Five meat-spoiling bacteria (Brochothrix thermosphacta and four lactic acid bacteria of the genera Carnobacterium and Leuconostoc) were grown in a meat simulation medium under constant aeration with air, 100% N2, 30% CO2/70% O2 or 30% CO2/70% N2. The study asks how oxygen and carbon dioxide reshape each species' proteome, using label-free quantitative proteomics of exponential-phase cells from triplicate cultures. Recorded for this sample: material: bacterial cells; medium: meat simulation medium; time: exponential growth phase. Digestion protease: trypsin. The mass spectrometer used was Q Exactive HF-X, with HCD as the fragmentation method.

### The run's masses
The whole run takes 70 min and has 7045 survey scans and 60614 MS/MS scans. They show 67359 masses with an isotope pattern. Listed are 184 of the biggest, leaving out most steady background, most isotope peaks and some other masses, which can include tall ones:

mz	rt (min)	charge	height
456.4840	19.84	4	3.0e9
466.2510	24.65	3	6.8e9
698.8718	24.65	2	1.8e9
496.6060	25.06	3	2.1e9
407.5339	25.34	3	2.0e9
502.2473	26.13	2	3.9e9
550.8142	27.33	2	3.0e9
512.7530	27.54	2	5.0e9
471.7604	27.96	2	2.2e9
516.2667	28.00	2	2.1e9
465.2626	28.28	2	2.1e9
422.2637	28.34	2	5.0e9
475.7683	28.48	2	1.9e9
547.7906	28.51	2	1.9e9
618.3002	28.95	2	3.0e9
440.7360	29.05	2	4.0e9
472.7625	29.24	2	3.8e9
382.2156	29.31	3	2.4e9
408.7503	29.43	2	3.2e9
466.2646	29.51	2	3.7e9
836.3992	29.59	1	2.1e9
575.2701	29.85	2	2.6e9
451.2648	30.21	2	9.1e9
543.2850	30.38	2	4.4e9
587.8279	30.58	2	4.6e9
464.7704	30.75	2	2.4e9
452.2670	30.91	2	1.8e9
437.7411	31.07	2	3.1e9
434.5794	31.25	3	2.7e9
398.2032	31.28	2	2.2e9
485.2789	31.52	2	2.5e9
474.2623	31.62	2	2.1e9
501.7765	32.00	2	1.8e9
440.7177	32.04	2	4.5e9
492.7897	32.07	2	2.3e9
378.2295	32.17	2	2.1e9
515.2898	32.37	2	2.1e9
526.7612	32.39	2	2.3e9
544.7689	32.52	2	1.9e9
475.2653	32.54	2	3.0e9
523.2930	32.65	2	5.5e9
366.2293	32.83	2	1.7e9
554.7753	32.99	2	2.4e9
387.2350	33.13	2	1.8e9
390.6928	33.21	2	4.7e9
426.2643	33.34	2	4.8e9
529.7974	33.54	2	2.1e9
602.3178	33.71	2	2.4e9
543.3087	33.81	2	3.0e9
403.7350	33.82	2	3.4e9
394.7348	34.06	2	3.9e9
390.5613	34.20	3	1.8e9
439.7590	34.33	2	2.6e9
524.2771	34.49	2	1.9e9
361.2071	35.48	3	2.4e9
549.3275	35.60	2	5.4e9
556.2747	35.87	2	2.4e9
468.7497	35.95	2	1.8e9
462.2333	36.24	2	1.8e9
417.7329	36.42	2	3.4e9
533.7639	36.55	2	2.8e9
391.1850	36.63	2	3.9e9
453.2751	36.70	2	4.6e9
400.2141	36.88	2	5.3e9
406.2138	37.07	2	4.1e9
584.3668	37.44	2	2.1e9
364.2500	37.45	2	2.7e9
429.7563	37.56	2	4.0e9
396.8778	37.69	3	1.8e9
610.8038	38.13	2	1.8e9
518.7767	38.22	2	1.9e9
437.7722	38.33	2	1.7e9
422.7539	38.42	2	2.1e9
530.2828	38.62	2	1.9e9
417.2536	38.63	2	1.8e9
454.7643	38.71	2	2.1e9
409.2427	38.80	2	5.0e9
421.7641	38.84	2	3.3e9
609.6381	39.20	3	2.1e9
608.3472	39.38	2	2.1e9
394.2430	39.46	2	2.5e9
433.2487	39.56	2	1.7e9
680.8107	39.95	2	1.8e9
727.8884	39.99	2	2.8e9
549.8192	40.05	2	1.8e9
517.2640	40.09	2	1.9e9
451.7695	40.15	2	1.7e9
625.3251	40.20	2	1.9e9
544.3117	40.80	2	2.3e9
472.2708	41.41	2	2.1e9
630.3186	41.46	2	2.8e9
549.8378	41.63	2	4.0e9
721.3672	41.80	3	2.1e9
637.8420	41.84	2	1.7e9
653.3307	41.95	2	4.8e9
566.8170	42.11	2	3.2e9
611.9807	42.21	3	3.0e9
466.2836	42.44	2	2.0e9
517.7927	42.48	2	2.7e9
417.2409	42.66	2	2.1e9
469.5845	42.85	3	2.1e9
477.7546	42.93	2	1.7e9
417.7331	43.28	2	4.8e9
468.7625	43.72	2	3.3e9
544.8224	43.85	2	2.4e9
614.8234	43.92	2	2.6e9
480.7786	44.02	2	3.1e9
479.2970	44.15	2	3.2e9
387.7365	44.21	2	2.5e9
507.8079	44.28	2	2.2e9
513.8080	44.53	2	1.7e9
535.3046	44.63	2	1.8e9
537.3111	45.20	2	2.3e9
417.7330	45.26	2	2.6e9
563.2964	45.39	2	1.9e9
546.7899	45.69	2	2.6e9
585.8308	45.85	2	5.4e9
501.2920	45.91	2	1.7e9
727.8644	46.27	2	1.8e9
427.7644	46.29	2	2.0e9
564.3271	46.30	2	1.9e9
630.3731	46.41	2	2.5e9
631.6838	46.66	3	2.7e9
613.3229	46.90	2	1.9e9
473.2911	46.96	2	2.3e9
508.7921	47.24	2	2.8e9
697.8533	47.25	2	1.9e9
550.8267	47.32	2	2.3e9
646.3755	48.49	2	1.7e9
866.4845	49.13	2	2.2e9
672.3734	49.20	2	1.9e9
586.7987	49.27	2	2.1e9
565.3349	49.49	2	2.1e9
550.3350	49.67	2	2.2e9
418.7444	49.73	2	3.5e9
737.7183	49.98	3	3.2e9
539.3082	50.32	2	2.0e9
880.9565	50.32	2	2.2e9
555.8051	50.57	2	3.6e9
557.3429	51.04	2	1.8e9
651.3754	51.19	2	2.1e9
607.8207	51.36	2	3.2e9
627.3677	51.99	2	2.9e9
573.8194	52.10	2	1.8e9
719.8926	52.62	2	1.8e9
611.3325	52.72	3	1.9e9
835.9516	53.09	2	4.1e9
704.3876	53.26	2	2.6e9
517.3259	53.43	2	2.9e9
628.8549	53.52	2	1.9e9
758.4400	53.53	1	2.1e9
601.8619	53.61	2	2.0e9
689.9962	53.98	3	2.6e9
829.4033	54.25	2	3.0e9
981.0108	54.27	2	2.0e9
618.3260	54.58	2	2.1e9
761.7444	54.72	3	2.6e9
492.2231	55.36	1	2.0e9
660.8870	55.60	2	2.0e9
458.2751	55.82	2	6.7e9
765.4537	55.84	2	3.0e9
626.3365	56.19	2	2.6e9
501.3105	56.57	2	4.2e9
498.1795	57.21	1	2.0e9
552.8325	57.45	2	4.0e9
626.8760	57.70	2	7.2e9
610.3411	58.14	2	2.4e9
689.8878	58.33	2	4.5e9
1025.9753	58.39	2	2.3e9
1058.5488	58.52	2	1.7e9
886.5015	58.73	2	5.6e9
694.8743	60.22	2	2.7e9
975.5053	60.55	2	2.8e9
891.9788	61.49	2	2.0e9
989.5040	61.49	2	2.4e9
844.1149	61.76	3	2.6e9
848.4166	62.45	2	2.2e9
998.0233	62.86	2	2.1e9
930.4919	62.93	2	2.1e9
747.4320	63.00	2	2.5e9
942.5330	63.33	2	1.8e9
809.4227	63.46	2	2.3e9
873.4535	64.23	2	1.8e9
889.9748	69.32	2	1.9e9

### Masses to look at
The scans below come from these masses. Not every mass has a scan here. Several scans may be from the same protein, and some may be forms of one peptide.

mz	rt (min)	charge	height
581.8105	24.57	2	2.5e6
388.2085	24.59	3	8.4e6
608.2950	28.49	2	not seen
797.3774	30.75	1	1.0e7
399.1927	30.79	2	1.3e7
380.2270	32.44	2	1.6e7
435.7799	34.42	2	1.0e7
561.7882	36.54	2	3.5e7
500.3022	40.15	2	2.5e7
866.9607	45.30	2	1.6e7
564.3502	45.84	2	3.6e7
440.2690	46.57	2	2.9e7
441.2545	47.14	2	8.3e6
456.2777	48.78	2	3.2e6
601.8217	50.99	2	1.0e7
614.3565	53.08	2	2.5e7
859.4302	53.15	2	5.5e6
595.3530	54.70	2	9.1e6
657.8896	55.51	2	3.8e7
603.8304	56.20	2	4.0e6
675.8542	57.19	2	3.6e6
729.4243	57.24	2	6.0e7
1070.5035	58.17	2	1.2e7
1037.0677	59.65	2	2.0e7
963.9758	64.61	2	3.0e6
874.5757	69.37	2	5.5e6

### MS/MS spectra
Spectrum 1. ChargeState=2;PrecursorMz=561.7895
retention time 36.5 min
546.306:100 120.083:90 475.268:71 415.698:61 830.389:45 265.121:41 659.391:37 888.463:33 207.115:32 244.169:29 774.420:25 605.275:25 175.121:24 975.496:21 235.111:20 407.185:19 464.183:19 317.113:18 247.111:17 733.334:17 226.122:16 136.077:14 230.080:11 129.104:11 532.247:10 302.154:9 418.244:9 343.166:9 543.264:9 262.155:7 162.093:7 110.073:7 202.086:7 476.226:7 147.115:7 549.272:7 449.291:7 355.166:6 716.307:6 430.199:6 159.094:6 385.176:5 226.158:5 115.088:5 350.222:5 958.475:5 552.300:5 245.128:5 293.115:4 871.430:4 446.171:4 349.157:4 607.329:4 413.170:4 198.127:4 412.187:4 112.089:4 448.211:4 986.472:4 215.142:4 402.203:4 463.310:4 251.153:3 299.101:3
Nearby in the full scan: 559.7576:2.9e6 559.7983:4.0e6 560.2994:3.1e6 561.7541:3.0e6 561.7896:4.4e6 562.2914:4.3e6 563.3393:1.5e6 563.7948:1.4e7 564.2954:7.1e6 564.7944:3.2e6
What each peak is: y1 +R = 175.12, y2 +S = 262.16, y4 +GV = 418.24, y5 +G = 475.27, y6 +A = 546.31, y7 +L = 659.39, y8 +D = 774.42, y9 +N = 888.46, y10 +S = 975.50, b2 +FS = 235.11, b3 +N = 349.16, b4 +D = 464.18, y2-NH3 = 245.13, y9-NH3 = 871.43, y10-NH3 = 958.48, b4-H2O = 446.17, a2 = 207.12, int(SN) = 202.09, int(ND) = 230.08, int(SND-H2O) = 299.10, int(SND) = 317.11, int(NDL) = 343.17, int(SNDL) = 430.20, R-NH3 immonium = 112.09, F immonium = 120.08
Candidate: FSNDLAGGVSR, 0.99

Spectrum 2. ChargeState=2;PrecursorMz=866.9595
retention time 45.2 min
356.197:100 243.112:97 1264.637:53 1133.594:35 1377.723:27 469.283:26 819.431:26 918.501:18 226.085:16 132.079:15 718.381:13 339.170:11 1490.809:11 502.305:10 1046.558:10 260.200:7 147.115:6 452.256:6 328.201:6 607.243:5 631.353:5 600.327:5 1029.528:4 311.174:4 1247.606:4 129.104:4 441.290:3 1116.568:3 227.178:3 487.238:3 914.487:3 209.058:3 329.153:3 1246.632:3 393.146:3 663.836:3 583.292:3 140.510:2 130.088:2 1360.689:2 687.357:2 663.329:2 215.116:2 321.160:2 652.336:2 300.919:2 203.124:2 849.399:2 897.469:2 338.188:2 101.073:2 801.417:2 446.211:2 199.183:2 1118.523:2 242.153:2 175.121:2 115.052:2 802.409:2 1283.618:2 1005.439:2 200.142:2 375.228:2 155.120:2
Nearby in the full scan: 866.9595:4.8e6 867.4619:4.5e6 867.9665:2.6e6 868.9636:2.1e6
What each peak is: y1 +K = 147.12, y2 +I = 260.20, y4 +NQ = 502.31, y5 +E = 631.35, y6 +S = 718.38, y7 +T = 819.43, y8 +V = 918.50, y9 +Q = 1046.56, y10 +S = 1133.59, y11 +M = 1264.64, y12 +I = 1377.72, y13 +L = 1490.81, b2 +NQ = 243.11, b3 +L = 356.20, b4 +I = 469.28, b5 +M = 600.33, b6 +S = 687.36, b8 +QV = 914.49, y1-H2O = 129.10, y1-NH3 = 130.09, y7-H2O = 801.42, y7-NH3 = 802.41, y9-NH3 = 1029.53, y10-NH3 = 1116.57, y11-H2O = 1246.63, y11-NH3 = 1247.61, y12-NH3 = 1360.69, b2-NH3 = 226.09, b3-H2O = 338.19, b3-NH3 = 339.17, b4-NH3 = 452.26, b8-NH3 = 897.47, a2 = 215.12, a3 = 328.20, a4 = 441.29, int(LI-CO) = 199.18, int(LI) = 227.18, int(QL) = 242.15, int(MSQV) = 446.21, Q immonium = 101.07
Candidate: NQLIMSQVTSENQIK, 0.99

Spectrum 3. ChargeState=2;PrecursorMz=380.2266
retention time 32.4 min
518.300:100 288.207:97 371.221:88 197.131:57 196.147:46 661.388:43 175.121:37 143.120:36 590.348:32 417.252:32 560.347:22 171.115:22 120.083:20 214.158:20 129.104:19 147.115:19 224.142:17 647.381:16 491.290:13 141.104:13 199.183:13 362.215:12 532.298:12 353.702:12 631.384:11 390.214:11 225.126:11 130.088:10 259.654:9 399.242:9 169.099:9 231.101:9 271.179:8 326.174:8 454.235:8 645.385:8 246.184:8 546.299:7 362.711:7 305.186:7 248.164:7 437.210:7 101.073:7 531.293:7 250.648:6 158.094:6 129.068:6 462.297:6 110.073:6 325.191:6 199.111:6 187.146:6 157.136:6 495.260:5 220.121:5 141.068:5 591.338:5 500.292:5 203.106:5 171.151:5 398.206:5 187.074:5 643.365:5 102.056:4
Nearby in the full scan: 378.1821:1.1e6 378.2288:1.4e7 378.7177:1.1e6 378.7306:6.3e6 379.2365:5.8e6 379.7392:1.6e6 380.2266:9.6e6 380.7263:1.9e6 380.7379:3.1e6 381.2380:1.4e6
What each peak is: -
Candidate: no reliable match

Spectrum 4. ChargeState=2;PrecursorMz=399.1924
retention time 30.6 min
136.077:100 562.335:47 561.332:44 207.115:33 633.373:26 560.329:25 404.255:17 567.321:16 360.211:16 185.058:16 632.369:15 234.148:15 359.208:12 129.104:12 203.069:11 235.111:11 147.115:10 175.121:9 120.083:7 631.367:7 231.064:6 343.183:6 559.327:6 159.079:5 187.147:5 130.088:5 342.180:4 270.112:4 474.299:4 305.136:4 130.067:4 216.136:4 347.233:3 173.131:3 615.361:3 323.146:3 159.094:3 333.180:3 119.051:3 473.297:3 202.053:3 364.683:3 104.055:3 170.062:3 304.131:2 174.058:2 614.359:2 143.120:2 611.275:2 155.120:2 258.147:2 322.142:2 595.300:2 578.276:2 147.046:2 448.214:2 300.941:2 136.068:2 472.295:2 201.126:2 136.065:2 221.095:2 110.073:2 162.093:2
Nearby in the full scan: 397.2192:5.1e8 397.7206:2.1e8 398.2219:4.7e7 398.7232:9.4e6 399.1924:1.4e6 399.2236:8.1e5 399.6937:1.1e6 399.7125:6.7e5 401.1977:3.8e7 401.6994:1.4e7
What each peak is: y1 +K = 147.12, y2 +S = 234.15, y3 +L = 347.23, y4 +G = 404.26, y5 +Y = 567.32, b2 +DD = 231.06, y1-H2O = 129.10, y1-NH3 = 130.09, y2-H2O = 216.14, a2 = 203.07, int(GLS) = 258.15, Y immonium = 136.08
Candidate: DDYGLSK, 0.99

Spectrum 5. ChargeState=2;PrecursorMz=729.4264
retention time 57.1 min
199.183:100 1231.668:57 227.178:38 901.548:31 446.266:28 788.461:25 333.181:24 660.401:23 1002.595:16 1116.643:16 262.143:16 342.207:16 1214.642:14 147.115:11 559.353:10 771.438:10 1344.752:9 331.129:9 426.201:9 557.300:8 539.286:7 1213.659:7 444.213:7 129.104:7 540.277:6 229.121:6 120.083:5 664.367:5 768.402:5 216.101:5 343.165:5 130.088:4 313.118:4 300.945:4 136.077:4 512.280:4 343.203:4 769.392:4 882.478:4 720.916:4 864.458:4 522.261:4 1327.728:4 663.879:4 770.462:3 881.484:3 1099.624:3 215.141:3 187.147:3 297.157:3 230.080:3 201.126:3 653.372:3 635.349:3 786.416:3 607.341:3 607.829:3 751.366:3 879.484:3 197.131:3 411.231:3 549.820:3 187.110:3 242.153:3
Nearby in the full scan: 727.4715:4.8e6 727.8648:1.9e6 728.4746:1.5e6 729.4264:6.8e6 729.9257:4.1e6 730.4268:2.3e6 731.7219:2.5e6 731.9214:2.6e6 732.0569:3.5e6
What each peak is: y1 +K = 147.12, y2 +D = 262.14, y3 +A = 333.18, y4 +L = 446.27, y5 +I = 559.35, y6 +T = 660.40, y7 +Q = 788.46, y8 +L = 901.55, y9 +T = 1002.60, y10 +N = 1116.64, y11 +D = 1231.67, y12 +L = 1344.75, b2 +IL = 227.18, b3 +D = 342.21, b5 +NT = 557.30, y1-H2O = 129.10, y1-NH3 = 130.09, y7-NH3 = 771.44, y10-H2O^2+ = 549.82, y11-H2O = 1213.66, y11-NH3 = 1214.64, y11-NH3^2+ = 607.83, y12-NH3 = 1327.73, y12-H2O^2+ = 663.88, y12-NH3^2+ = 664.37, b5-H2O = 539.29, b5-NH3 = 540.28, b8-H2O = 881.48, a2 = 199.18, precursor-NH3^2+ = 720.92, int(TL-CO) = 187.15, int(TL-H2O) = 197.13, int(LD-CO) = 201.13, int(TL) = 215.14, int(NT) = 216.10, int(LD) = 229.12, int(DN) = 230.08, int(LQ) = 242.15, int(DNT-H2O) = 313.12, int(DNT) = 331.13, int(LDN) = 343.17, int(TLQ) = 343.20, int(LDNT) = 444.21
Candidate: ILDNTLQTILADK, 0.99

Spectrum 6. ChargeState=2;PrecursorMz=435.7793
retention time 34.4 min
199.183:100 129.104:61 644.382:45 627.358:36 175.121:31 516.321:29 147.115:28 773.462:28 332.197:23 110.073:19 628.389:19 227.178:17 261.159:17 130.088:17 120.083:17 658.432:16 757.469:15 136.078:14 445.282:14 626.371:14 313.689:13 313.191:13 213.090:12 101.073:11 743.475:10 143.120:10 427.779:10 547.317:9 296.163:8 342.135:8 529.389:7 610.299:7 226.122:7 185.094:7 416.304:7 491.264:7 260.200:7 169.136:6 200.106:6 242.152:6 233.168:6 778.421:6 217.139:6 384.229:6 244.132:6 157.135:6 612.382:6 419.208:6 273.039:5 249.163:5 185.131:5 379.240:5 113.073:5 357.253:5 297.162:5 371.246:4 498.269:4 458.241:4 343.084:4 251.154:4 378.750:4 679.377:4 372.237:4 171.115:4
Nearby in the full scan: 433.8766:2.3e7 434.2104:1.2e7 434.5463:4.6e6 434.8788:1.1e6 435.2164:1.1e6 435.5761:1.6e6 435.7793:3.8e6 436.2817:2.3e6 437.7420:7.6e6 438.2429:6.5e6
What each peak is: y1 +K = 147.12, y2 +N = 261.16, y3 +A = 332.20, y4 +L = 445.28, y5 +A = 516.32, y6 +Q = 644.38, y7 +I = 757.47, y7^2+ = 379.24, b2 +II = 227.18, y1-H2O = 129.10, y1-NH3 = 130.09, y2-NH3 = 244.13, y6-NH3 = 627.36, a2 = 199.18, int(AL-CO) = 157.14, int(AL) = 185.13, int(QA) = 200.11, int(IQ) = 242.15, int(IQA) = 313.19, int(QALA) = 384.23, Q immonium = 101.07
Candidate: IIQALANK, 0.99

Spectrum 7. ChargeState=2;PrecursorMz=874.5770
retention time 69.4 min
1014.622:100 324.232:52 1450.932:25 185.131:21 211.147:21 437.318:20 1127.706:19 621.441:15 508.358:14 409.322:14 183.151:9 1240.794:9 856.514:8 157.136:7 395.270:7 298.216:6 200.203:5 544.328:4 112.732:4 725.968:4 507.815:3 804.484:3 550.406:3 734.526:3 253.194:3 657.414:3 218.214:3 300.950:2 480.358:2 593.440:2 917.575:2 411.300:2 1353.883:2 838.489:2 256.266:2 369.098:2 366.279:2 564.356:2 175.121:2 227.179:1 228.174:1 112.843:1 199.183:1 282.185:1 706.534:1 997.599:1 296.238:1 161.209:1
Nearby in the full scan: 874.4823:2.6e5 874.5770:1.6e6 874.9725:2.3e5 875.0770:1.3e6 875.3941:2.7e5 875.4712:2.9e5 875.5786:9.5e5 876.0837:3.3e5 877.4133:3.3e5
What each peak is: y1 +R = 175.12, y5 = 544.33, y6 +I = 657.41, y7 +F = 804.48, y8 +L = 917.58, y9 +P = 1014.62, y9^2+ = 507.82, y10 +I = 1127.71, y10^2+ = 564.36, y11 +L = 1240.79, y12 +L = 1353.88, y13 +P = 1450.93, y13^2+ = 725.97, b2 +AI = 185.13, b3 +I = 298.22, b4 +P = 395.27, b5 +L = 508.36, b6 +L = 621.44, b7 +I = 734.53, y9-NH3 = 997.60, a2 = 157.14, a5 = 480.36, a7 = 706.53, int(IP-CO) = 183.15, int(II-CO) = 199.18, int(IP) = 211.15, int(II) = 227.18, int(IIP) = 324.23, int(IIPL) = 437.32
Candidate: AIIPLLIPLFIGALQR, 0.99

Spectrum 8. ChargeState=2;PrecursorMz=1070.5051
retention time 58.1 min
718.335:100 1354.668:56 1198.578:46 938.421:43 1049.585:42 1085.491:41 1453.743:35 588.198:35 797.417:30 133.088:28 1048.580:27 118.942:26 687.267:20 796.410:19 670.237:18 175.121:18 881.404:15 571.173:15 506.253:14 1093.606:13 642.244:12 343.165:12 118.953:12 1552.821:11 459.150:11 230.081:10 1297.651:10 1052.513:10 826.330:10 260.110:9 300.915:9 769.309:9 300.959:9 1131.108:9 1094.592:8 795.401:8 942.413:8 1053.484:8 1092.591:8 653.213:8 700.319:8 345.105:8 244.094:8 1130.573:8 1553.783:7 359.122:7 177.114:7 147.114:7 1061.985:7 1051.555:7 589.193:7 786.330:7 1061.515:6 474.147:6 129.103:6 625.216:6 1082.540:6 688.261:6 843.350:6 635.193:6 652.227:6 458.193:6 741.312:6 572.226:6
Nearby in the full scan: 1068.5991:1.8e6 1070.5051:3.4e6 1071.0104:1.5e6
What each peak is: y1 +K = 147.11, y4 +TEE = 506.25, y6 +PD = 718.34, y7 +Y = 881.40, y8 +G = 938.42, y9 +F = 1085.49, y10 +L = 1198.58, y11 +V = 1297.65, y12 +G = 1354.67, y13 +V = 1453.74, y14 +V = 1552.82, b2 +ND = 230.08, b3 +D = 345.11, b4 +N = 459.15, b5 +E = 588.20, b6 +V = 687.27, b7 +V = 786.33, b8 +G = 843.35, b9 +V = 942.41, y1-H2O = 129.10, y6-H2O = 700.32, b5-NH3 = 571.17, b6-NH3 = 670.24, b7-NH3 = 769.31, b8-NH3 = 826.33, precursor-H2O^2+ = 1061.52, precursor-NH3^2+ = 1061.99, int(NE) = 244.09, int(NEV) = 343.17, int(DNE) = 359.12, int(DNEV) = 458.19, int(PDTEE) = 572.23
Candidate: NDDNEVVGVLFGYPDTEEK, 0.99

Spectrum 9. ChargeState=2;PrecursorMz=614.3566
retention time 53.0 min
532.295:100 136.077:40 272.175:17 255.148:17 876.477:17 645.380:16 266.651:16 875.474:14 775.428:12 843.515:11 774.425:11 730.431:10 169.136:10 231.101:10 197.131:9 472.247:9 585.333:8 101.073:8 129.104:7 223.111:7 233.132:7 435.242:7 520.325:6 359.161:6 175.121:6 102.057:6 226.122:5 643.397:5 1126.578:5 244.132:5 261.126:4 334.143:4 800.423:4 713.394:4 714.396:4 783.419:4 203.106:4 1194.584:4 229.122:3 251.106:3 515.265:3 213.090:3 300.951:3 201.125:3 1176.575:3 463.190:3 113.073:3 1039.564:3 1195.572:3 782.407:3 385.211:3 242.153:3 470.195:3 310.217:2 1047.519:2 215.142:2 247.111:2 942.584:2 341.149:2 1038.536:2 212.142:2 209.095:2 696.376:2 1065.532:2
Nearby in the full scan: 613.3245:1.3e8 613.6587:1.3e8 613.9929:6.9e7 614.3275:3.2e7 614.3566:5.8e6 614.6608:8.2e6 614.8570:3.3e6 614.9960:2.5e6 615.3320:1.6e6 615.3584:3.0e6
What each peak is: y1 +R = 175.12, y7 = 643.40, y8 +S = 730.43, y9 +L = 843.52, y10 +V = 942.58, y11^2+ +P = 520.33
Candidate: GMPVLSGAGIIGR, 0.90
Probable co-eluting peptide: DKDLLQSYTELPYPR/3 at m/z 613.32, with b2 = 244.13, y2 = 272.18, b3 = 359.16, y3 = 435.24, b4 = 472.25, y4 = 532.30, b5 = 585.33, y5 = 645.38, b6 = 713.39, y6 = 774.43, b7 = 800.42, y7 = 875.47, y8 = 1038.54

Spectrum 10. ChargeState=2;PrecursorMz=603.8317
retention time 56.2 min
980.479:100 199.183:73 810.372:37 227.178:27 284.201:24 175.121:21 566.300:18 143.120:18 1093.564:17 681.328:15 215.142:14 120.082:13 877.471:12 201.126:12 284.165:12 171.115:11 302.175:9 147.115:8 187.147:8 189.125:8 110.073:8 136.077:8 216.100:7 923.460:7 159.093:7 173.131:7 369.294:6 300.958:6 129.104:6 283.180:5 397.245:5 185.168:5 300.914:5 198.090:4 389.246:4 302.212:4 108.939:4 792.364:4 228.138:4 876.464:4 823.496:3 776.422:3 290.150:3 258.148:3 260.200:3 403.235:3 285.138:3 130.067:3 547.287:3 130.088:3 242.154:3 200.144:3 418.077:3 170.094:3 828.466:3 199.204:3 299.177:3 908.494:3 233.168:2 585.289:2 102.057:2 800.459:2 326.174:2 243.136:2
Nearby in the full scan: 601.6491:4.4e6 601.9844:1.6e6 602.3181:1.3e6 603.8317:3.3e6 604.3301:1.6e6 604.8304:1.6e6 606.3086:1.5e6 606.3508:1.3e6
What each peak is: y1 +R = 175.12, y2 +D = 290.15, y3 +L = 403.24, y4 +Y = 566.30, y5 +D = 681.33, y6 +E = 810.37, y7 +I = 923.46, y8 +G = 980.48, y9 +L = 1093.56, y9^2+ = 547.29, b2 +IL = 227.18, b3 +G = 284.20, y6-H2O = 792.36, a2 = 199.18, int(LG-CO) = 143.12, int(LG) = 171.12, int(IE-CO) = 215.14, int(IE) = 243.14, E immonium = 102.06, Y immonium = 136.08
Candidate: ILGIEDYLDR, 0.99

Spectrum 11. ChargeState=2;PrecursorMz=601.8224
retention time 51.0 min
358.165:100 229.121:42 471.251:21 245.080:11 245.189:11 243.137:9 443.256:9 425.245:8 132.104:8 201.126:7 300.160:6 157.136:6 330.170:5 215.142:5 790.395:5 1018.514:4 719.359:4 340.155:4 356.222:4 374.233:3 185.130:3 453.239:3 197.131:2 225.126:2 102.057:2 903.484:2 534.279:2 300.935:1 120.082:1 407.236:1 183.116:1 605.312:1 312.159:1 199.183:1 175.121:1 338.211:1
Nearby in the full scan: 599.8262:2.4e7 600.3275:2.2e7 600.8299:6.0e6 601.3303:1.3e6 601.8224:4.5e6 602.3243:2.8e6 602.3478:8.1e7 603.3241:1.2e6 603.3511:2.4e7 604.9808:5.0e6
What each peak is: y1 +R = 175.12, y4 +MEV = 534.28, y5 +A = 605.31, y6 +N = 719.36, y7 +A = 790.40, y8 +L = 903.48, y9 +D = 1018.51, b2 +AL = 185.13, b3 +D = 300.16, a2 = 157.14, E immonium = 102.06
Candidate: ALDLANAMEVR, 0.90

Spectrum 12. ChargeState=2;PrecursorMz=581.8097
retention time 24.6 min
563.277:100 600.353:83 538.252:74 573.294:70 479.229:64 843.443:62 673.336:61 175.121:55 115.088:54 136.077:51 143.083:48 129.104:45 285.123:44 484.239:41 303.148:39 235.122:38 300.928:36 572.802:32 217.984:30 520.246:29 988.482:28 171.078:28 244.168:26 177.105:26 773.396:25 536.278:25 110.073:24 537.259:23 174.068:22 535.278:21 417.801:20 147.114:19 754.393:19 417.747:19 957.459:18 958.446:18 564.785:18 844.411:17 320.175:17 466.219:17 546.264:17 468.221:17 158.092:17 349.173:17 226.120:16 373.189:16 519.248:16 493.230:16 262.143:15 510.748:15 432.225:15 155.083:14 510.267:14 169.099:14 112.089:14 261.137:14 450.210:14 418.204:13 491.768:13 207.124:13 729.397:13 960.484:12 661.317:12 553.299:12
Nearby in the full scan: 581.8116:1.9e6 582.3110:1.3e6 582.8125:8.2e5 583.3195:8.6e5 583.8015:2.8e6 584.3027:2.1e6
What each peak is: y1 +R = 175.12, y5 = 600.35, y6 +E = 729.40, y7 +N = 843.44, b2 +YR = 320.18, b6 = 773.40, y1-NH3 = 158.09, y3-NH3 = 373.19, y8-NH3^2+ = 491.77, b2-NH3 = 303.15, precursor-H2O^2+ = 572.80, precursor-NH3^2+ = 573.29, R-NH3 immonium = 112.09, Y immonium = 136.08
Candidate: YRNEPLSQR, 0.98

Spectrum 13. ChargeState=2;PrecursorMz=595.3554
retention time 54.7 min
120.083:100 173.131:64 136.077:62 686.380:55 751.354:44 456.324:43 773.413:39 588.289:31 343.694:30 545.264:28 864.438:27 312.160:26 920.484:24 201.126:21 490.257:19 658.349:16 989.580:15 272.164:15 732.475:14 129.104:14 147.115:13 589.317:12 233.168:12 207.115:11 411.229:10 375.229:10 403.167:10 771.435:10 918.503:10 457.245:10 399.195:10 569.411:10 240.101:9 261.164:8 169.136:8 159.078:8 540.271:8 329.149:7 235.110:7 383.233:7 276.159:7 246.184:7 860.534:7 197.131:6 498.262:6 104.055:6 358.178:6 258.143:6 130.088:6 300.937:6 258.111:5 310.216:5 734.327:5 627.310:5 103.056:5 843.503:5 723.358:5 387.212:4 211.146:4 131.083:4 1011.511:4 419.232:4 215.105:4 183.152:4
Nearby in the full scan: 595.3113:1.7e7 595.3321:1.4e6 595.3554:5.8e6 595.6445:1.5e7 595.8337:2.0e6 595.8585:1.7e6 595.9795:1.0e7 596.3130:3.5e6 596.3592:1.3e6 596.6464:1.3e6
What each peak is: y1 +K = 147.12, y2 +V = 246.18, y4 +PI = 456.32, y5 +L = 569.41, y6 +Y = 732.48, y7 +Q = 860.53, y8 +E = 989.58, b2 +SI = 201.13, y1-H2O = 129.10, y1-NH3 = 130.09, y7-NH3 = 843.50, b3-H2O = 312.16, a2 = 173.13, int(PIV) = 310.22, Y immonium = 136.08
Candidate: SIEQYLPIVK, 0.99

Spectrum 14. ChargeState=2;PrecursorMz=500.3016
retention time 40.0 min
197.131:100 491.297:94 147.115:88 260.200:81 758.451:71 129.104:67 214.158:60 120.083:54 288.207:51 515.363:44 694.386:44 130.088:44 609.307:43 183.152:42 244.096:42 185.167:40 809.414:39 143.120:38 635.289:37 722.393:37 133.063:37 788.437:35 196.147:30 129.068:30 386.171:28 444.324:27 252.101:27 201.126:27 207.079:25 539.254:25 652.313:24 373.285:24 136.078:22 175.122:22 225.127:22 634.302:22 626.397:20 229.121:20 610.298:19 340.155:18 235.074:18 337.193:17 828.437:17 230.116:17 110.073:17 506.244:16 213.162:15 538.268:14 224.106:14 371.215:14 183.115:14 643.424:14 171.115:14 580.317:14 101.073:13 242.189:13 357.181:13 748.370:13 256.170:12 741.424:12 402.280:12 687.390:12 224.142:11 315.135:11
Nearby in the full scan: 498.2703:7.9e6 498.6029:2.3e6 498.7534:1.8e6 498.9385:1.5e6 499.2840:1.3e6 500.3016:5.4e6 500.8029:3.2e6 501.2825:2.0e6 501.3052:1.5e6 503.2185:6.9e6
What each peak is: y1 +K = 147.12, y2 +L = 260.20, y3 +I = 373.29, y4 +A = 444.32, y5 +A = 515.36, y6 +Q = 643.42, y7 +D = 758.45, b3 +QID = 357.18, y1-H2O = 129.10, y1-NH3 = 130.09, y2-H2O = 242.19, y6-NH3 = 626.40, y7-NH3 = 741.42, y7-NH3^2+ = 371.22, b2-H2O = 224.14, b2-NH3 = 225.13, b3-NH3 = 340.16, b5-H2O = 538.27, b5-NH3 = 539.25, b6-H2O = 609.31, b7-H2O = 722.39, a1 = 101.07, a2 = 214.16, precursor-H2O^2+ = 491.30, int(ID-CO) = 201.13, int(ID) = 229.12, int(DQ) = 244.10, int(AAI) = 256.17, int(DQA) = 315.14, int(DQAA) = 386.17
Candidate: QIDQAAILK, 0.99

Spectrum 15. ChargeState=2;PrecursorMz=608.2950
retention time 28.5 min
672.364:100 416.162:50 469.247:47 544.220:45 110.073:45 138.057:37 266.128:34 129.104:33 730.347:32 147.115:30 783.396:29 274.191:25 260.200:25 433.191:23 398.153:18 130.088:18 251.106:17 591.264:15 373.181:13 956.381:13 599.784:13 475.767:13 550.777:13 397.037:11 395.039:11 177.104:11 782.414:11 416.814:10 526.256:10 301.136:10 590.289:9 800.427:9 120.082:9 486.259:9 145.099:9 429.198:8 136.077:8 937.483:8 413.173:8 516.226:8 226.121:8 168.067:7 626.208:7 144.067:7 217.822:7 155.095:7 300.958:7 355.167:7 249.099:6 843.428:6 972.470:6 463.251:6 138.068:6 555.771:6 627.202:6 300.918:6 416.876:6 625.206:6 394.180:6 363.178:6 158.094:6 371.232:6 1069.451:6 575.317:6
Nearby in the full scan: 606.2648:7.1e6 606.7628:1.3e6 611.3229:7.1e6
What each peak is: y1 +K = 147.12, y2 +I = 260.20, y5 +GEE = 575.32, y6 +P = 672.36, y7 +Q = 800.43, y8 +H = 937.48, y8^2+ = 469.25, y9^2+ +Y = 550.78, b3 +DYH = 416.16, b4 +Q = 544.22, b8 = 956.38, y1-H2O = 129.10, y1-NH3 = 130.09, y3-H2O = 371.23, y7-H2O = 782.41, y7-NH3 = 783.40, b3-H2O = 398.15, a2 = 251.11, a4 = 516.23, precursor-NH3^2+ = 599.78, int(QP) = 226.12, int(HQ) = 266.13, int(PGEE) = 413.17, int(PGEEI) = 526.26, H immonium = 110.07, Y immonium = 136.08
Candidate: DYHQPGEEIK, 0.99

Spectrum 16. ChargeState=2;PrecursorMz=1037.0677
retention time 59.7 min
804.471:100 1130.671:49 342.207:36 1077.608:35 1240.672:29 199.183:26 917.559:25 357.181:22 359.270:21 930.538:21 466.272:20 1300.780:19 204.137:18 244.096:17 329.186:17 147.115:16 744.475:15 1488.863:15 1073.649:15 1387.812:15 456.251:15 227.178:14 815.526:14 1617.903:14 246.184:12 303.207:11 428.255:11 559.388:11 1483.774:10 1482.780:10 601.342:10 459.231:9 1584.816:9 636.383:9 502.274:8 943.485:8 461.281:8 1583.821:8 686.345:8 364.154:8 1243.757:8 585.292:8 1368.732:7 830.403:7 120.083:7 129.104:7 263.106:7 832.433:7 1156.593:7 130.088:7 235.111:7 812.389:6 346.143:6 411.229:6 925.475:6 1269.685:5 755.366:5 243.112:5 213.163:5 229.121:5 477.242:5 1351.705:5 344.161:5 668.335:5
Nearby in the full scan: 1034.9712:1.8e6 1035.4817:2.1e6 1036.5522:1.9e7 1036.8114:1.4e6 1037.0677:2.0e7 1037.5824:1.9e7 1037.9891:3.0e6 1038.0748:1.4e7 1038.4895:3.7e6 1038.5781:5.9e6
What each peak is: y1 +K = 147.12, y2 +G = 204.14, y3 +V = 303.21, y4 +Y = 466.27, y6 +GL = 636.38, y8 +PA = 804.47, y9 +I = 917.56, y11 +GV = 1073.65, y12 +G = 1130.67, y13 +L = 1243.76, y14 +G = 1300.78, y15 +S = 1387.81, y16 +T = 1488.86, y17 +E = 1617.90, b3 +AGD = 244.10, b4 +L = 357.18, b5 +V = 456.25, b6 +E = 585.29, b7 +T = 686.35, b9 +SG = 830.40, b10 +L = 943.49, b13 +GGV = 1156.59, b14 +I = 1269.69, y1-H2O = 129.10, y1-NH3 = 130.09, b7-H2O = 668.34, b8-H2O = 755.37, b9-H2O = 812.39, b10-H2O = 925.48, a4 = 329.19, a5 = 428.26, int(LV) = 213.16, int(DL) = 229.12, int(LVE) = 342.21, int(PAGLY) = 502.27, int(PAGLYV) = 601.34
Candidate: AGDLVETSGLGGVIPAGLYVGK, 0.90

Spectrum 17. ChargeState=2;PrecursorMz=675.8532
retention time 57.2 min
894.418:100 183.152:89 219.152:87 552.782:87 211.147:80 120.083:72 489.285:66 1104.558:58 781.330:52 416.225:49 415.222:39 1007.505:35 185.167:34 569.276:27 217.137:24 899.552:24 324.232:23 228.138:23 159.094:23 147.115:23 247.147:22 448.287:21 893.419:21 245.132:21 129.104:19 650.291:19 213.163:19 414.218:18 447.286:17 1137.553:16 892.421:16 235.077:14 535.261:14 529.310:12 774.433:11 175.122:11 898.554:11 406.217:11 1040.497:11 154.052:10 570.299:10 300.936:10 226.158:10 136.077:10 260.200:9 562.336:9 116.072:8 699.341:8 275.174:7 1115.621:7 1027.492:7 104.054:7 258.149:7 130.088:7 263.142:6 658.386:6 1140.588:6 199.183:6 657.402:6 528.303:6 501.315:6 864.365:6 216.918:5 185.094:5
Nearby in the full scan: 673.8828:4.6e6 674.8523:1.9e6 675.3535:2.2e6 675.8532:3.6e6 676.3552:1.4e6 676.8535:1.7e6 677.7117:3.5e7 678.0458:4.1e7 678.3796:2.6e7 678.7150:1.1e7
What each peak is: y1 +K = 147.12, y2 +Q = 275.17, y3 +M = 406.22, y4 +E = 535.26, y5 +D = 650.29, y6 +M = 781.33, y7 +L = 894.42, y8 +L = 1007.51, y9 +P = 1104.56, y9^2+ = 552.78, b2 +FV = 247.15, y1-H2O = 129.10, y1-NH3 = 130.09, y2-NH3 = 258.15, a2 = 219.15, int(PL-CO) = 183.15, int(PL) = 211.15, int(PLL) = 324.23, int(PLLMD) = 570.30, M immonium = 104.05, F immonium = 120.08
Candidate: FVPLLMDEMQK, 0.99

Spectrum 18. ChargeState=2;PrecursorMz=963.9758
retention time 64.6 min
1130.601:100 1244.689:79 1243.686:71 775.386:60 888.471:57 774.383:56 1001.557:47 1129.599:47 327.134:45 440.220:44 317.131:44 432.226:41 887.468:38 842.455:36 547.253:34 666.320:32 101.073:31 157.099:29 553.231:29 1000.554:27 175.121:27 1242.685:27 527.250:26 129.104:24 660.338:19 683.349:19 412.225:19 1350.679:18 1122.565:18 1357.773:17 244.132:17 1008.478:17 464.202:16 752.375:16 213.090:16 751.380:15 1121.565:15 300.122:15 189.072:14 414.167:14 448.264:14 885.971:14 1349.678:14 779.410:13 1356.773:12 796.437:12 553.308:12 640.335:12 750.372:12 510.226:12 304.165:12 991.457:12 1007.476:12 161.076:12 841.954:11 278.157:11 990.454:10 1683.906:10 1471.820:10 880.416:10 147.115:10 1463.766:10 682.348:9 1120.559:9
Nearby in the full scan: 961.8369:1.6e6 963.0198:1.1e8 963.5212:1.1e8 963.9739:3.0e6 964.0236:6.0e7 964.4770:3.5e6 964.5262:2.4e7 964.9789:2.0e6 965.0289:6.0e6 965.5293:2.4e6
What each peak is: -
Candidate: unassigned

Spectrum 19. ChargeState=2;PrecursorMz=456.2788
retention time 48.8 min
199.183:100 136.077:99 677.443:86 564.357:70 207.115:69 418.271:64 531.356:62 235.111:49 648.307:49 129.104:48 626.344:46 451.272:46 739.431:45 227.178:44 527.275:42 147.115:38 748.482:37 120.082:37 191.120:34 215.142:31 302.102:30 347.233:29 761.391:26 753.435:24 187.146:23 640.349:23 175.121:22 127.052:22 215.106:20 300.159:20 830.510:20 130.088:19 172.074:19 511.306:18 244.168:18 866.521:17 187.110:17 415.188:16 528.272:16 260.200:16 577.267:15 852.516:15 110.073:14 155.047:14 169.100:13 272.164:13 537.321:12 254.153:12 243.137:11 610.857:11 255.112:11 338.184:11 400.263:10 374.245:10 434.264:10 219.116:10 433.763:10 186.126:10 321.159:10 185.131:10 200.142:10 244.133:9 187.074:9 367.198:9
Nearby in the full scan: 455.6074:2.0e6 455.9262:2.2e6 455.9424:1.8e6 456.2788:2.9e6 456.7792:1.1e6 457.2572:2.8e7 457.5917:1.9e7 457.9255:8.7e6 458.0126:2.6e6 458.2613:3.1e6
What each peak is: y1 +R = 175.12, y2 +Y = 338.18, y3 +L = 451.27, y4 +I = 564.36, y5 +I = 677.44, y6 +A = 748.48, b2 +YA = 235.11, y2-NH3 = 321.16, a2 = 207.12, Y immonium = 136.08
Candidate: YAIILYR, 0.99
Probable co-eluting peptide: VDADLIIVGAHSR/3 at m/z 455.93, with b2 = 215.11, y5 = 527.28, y6 = 626.34, y7 = 739.43, y8 = 852.52

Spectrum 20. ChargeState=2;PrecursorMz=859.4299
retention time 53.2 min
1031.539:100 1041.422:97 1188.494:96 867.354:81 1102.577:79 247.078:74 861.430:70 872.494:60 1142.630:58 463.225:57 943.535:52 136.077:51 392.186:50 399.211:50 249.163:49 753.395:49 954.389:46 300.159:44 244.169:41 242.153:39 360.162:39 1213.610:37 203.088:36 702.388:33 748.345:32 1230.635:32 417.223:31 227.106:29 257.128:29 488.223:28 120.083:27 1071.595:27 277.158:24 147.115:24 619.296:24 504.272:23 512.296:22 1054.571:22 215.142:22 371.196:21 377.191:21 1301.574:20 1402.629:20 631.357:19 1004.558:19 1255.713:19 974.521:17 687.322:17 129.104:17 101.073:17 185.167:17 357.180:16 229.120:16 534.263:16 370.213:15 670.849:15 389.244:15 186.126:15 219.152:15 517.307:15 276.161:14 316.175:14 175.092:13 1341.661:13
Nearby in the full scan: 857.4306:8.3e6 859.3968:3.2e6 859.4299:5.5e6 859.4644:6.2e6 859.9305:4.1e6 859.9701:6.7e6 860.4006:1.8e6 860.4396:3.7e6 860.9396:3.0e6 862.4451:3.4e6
What each peak is: y1 +K = 147.12, y2 +E = 276.16, y3 +I = 389.24, y4 +D = 504.27, y5 +D = 619.30, y6 +E = 748.35, y7 +L = 861.43, y8 +I = 974.52, y9 +G = 1031.54, y10 +A = 1102.58, y11 +Q = 1230.64, b2 +MD = 247.08, b3 +L = 360.16, b4 +Q = 488.22, b6 +QA = 687.32, y1-H2O = 129.10, y11-NH3 = 1213.61, y12-NH3 = 1341.66, y12-H2O^2+ = 670.85, int(AGI) = 242.15, int(QAG) = 257.13, int(DLQ) = 357.18, int(LQQ) = 370.21, Q immonium = 101.07
Candidate: MDLQQAGILEDDIEK, 0.99

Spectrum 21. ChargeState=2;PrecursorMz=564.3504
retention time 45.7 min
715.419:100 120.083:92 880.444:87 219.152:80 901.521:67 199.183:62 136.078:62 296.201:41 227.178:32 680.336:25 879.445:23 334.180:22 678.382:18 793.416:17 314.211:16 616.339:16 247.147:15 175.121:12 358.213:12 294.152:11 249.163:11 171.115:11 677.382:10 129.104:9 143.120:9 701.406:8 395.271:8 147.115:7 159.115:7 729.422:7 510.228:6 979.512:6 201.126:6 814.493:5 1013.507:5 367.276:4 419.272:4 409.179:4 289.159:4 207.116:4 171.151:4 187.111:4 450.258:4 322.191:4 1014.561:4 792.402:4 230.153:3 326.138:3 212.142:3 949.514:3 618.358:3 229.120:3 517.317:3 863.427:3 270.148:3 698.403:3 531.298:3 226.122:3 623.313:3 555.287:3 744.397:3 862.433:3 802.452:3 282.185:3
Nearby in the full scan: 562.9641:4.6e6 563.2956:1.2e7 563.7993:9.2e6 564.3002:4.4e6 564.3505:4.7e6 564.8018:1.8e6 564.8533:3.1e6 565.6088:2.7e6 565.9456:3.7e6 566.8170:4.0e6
What each peak is: y1 +R = 175.12, y5 = 517.32, y7 +PT = 715.42, y7^2+ = 358.21, y8 +V = 814.49, y9 +S = 901.52, b2 +II = 227.18, b3 +S = 314.21, b3-H2O = 296.20, b4-H2O = 395.27, a2 = 199.18
Candidate: IISVPTTAIGR, 0.99

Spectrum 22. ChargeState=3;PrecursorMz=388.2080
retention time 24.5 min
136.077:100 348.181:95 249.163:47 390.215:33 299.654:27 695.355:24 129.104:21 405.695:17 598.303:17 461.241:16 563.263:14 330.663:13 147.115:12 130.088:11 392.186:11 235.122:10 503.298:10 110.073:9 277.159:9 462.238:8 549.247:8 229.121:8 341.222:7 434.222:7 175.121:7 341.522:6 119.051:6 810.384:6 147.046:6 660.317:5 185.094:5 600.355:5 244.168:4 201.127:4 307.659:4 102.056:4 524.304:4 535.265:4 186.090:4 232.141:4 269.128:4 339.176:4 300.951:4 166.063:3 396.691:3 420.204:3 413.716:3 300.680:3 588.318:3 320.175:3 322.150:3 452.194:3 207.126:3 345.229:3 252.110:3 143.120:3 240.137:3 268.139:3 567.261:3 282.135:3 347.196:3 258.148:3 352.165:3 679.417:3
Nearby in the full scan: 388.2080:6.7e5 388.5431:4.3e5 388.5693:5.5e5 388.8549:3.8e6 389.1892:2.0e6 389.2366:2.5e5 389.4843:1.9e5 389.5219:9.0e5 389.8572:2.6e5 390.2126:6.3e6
The same neutral mass as scan 12, in a different charge state and at about the same time. The peaks in common include that scan's b2, y1 and y5.
What each peak is: y1 +R = 175.12, y3 +SQ = 390.22, y4 +L = 503.30, y5 +P = 600.36, y5^2+ = 300.68, b2 +YR = 320.18, b3 +N = 434.22, b4 +E = 563.26, b4^2+ = 282.14, b5 +P = 660.32, b5^2+ = 330.66, y7-NH3^2+ = 413.72, b5-NH3^2+ = 322.15, a4 = 535.27, E immonium = 102.06, Y immonium = 136.08
Candidate: YRNEPLSQR, 0.99

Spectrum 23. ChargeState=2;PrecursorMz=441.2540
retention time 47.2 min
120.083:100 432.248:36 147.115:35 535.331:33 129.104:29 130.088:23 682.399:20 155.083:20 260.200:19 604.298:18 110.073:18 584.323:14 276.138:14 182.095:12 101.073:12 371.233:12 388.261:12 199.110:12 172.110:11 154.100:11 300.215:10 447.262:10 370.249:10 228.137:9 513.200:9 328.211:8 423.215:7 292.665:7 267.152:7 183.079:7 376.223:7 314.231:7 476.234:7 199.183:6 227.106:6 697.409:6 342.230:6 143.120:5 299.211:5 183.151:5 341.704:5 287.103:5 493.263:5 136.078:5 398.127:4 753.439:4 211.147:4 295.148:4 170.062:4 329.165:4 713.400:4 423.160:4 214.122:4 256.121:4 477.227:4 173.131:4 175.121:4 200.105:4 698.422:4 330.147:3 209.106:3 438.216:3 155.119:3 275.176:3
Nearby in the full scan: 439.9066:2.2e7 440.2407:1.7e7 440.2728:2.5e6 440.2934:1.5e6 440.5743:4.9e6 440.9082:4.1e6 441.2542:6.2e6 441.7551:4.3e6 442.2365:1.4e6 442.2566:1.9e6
What each peak is: y1 +K = 147.12, y2 +I = 260.20, y3 +Q = 388.26, y4 +F = 535.33, y5 +F = 682.40, y5^2+ = 341.70, y6 +A = 753.44, b2 +QA = 200.11, y1-H2O = 129.10, y1-NH3 = 130.09, y3-H2O = 370.25, y3-NH3 = 371.23, b2-H2O = 182.10, b2-NH3 = 183.08, b3-H2O = 329.17, b3-NH3 = 330.15, b4-H2O = 476.23, b5-H2O = 604.30, a1 = 101.07, a2 = 172.11, precursor-H2O^2+ = 432.25, int(FF-CO) = 267.15, int(FQ) = 276.14, int(FF) = 295.15, F immonium = 120.08
Candidate: QAFFQIK, 0.99

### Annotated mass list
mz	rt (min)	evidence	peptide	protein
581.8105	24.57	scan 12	YRNEPLSQR	recX
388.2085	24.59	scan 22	YRNEPLSQR	recX
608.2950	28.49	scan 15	DYHQPGEEIK	ugpC
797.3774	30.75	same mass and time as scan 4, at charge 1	DDYGLSK	mreC
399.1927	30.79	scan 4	DDYGLSK	mreC
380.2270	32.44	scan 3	unknown	-
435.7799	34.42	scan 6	IIQALANK	recX
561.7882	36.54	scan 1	FSNDLAGGVSR	mreC
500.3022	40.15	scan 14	QIDQAAILK	Acetyltransferase, GNAT family (A0A9Q3SYP9)
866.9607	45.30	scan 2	NQLIMSQVTSENQIK	mreC
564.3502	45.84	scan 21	IISVPTTAIGR	mreC
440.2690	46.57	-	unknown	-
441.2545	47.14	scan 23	QAFFQIK	RepB family plasmid replication initiator protein (A0ABS7V2X4)
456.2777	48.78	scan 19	YAIILYR	RepB family plasmid replication initiator protein (A0ABS7V2X4)
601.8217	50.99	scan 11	ALDLANAMEVR	ecfT
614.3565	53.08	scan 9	GMPVLSGAGIIGR	mreC
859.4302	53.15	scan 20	MDLQQAGILEDDIEK	recX
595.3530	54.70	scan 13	SIEQYLPIVK	RepB family plasmid replication initiator protein (A0ABS7V2X4)
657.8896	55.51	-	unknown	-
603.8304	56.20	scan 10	ILGIEDYLDR	ugpC
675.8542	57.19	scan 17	FVPLLMDEMQK	ecfT
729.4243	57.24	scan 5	ILDNTLQTILADK	Acetyltransferase, GNAT family (A0A9Q3SYP9)
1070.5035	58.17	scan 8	NDDNEVVGVLFGYPDTEEK	Acetyltransferase, GNAT family (A0A9Q3SYP9)
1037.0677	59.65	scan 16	AGDLVETSGLGGVIPAGLYVGK	mreC
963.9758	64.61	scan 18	unknown	-
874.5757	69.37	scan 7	AIIPLLIPLFIGALQR	ecfT

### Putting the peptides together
- Scans 1, 2, 4, 9, 16 and 21: 6 peptides of Cell shape-determining protein MreC (mreC, A0A9Q3SZB9). These scans cover residues 43-64, 151-163, 210-246 and 253-259 of its 285 residues.
- Scans 5, 8 and 14: 3 peptides of Acetyltransferase, GNAT family (C122C_1207, A0A9Q3SYP9). These scans cover residues 8-16 and 64-95 of its 189 residues.
- Scans 6, 12, 20 and 22: 3 peptides of Regulatory protein RecX (recX, A0A9Q3SXF8). These scans cover residues 132-146, 183-190 and 228-236 of its 265 residues.
- Scans 7, 11 and 17: 3 peptides of Energy-coupling factor transporter transmembrane protein EcfT (ecfT, A0A9Q3SWX9). These scans cover residues 166-176 and 199-225 of its 268 residues.
- Scans 10 and 15: 2 peptides of Sn-glycerol-3-phosphate ABC transporter ATP-binding protein UgpC (ugpC, A0A9Q3XTL7). These scans cover residues 122-131 and 338-347 of its 367 residues.
- Scans 13, 19 and 23: 3 peptides of RepB family plasmid replication initiator protein (KIJ07_04655, A0ABS7V2X4). These scans cover residues 94-100, 161-167 and 368-377 of its 384 residues.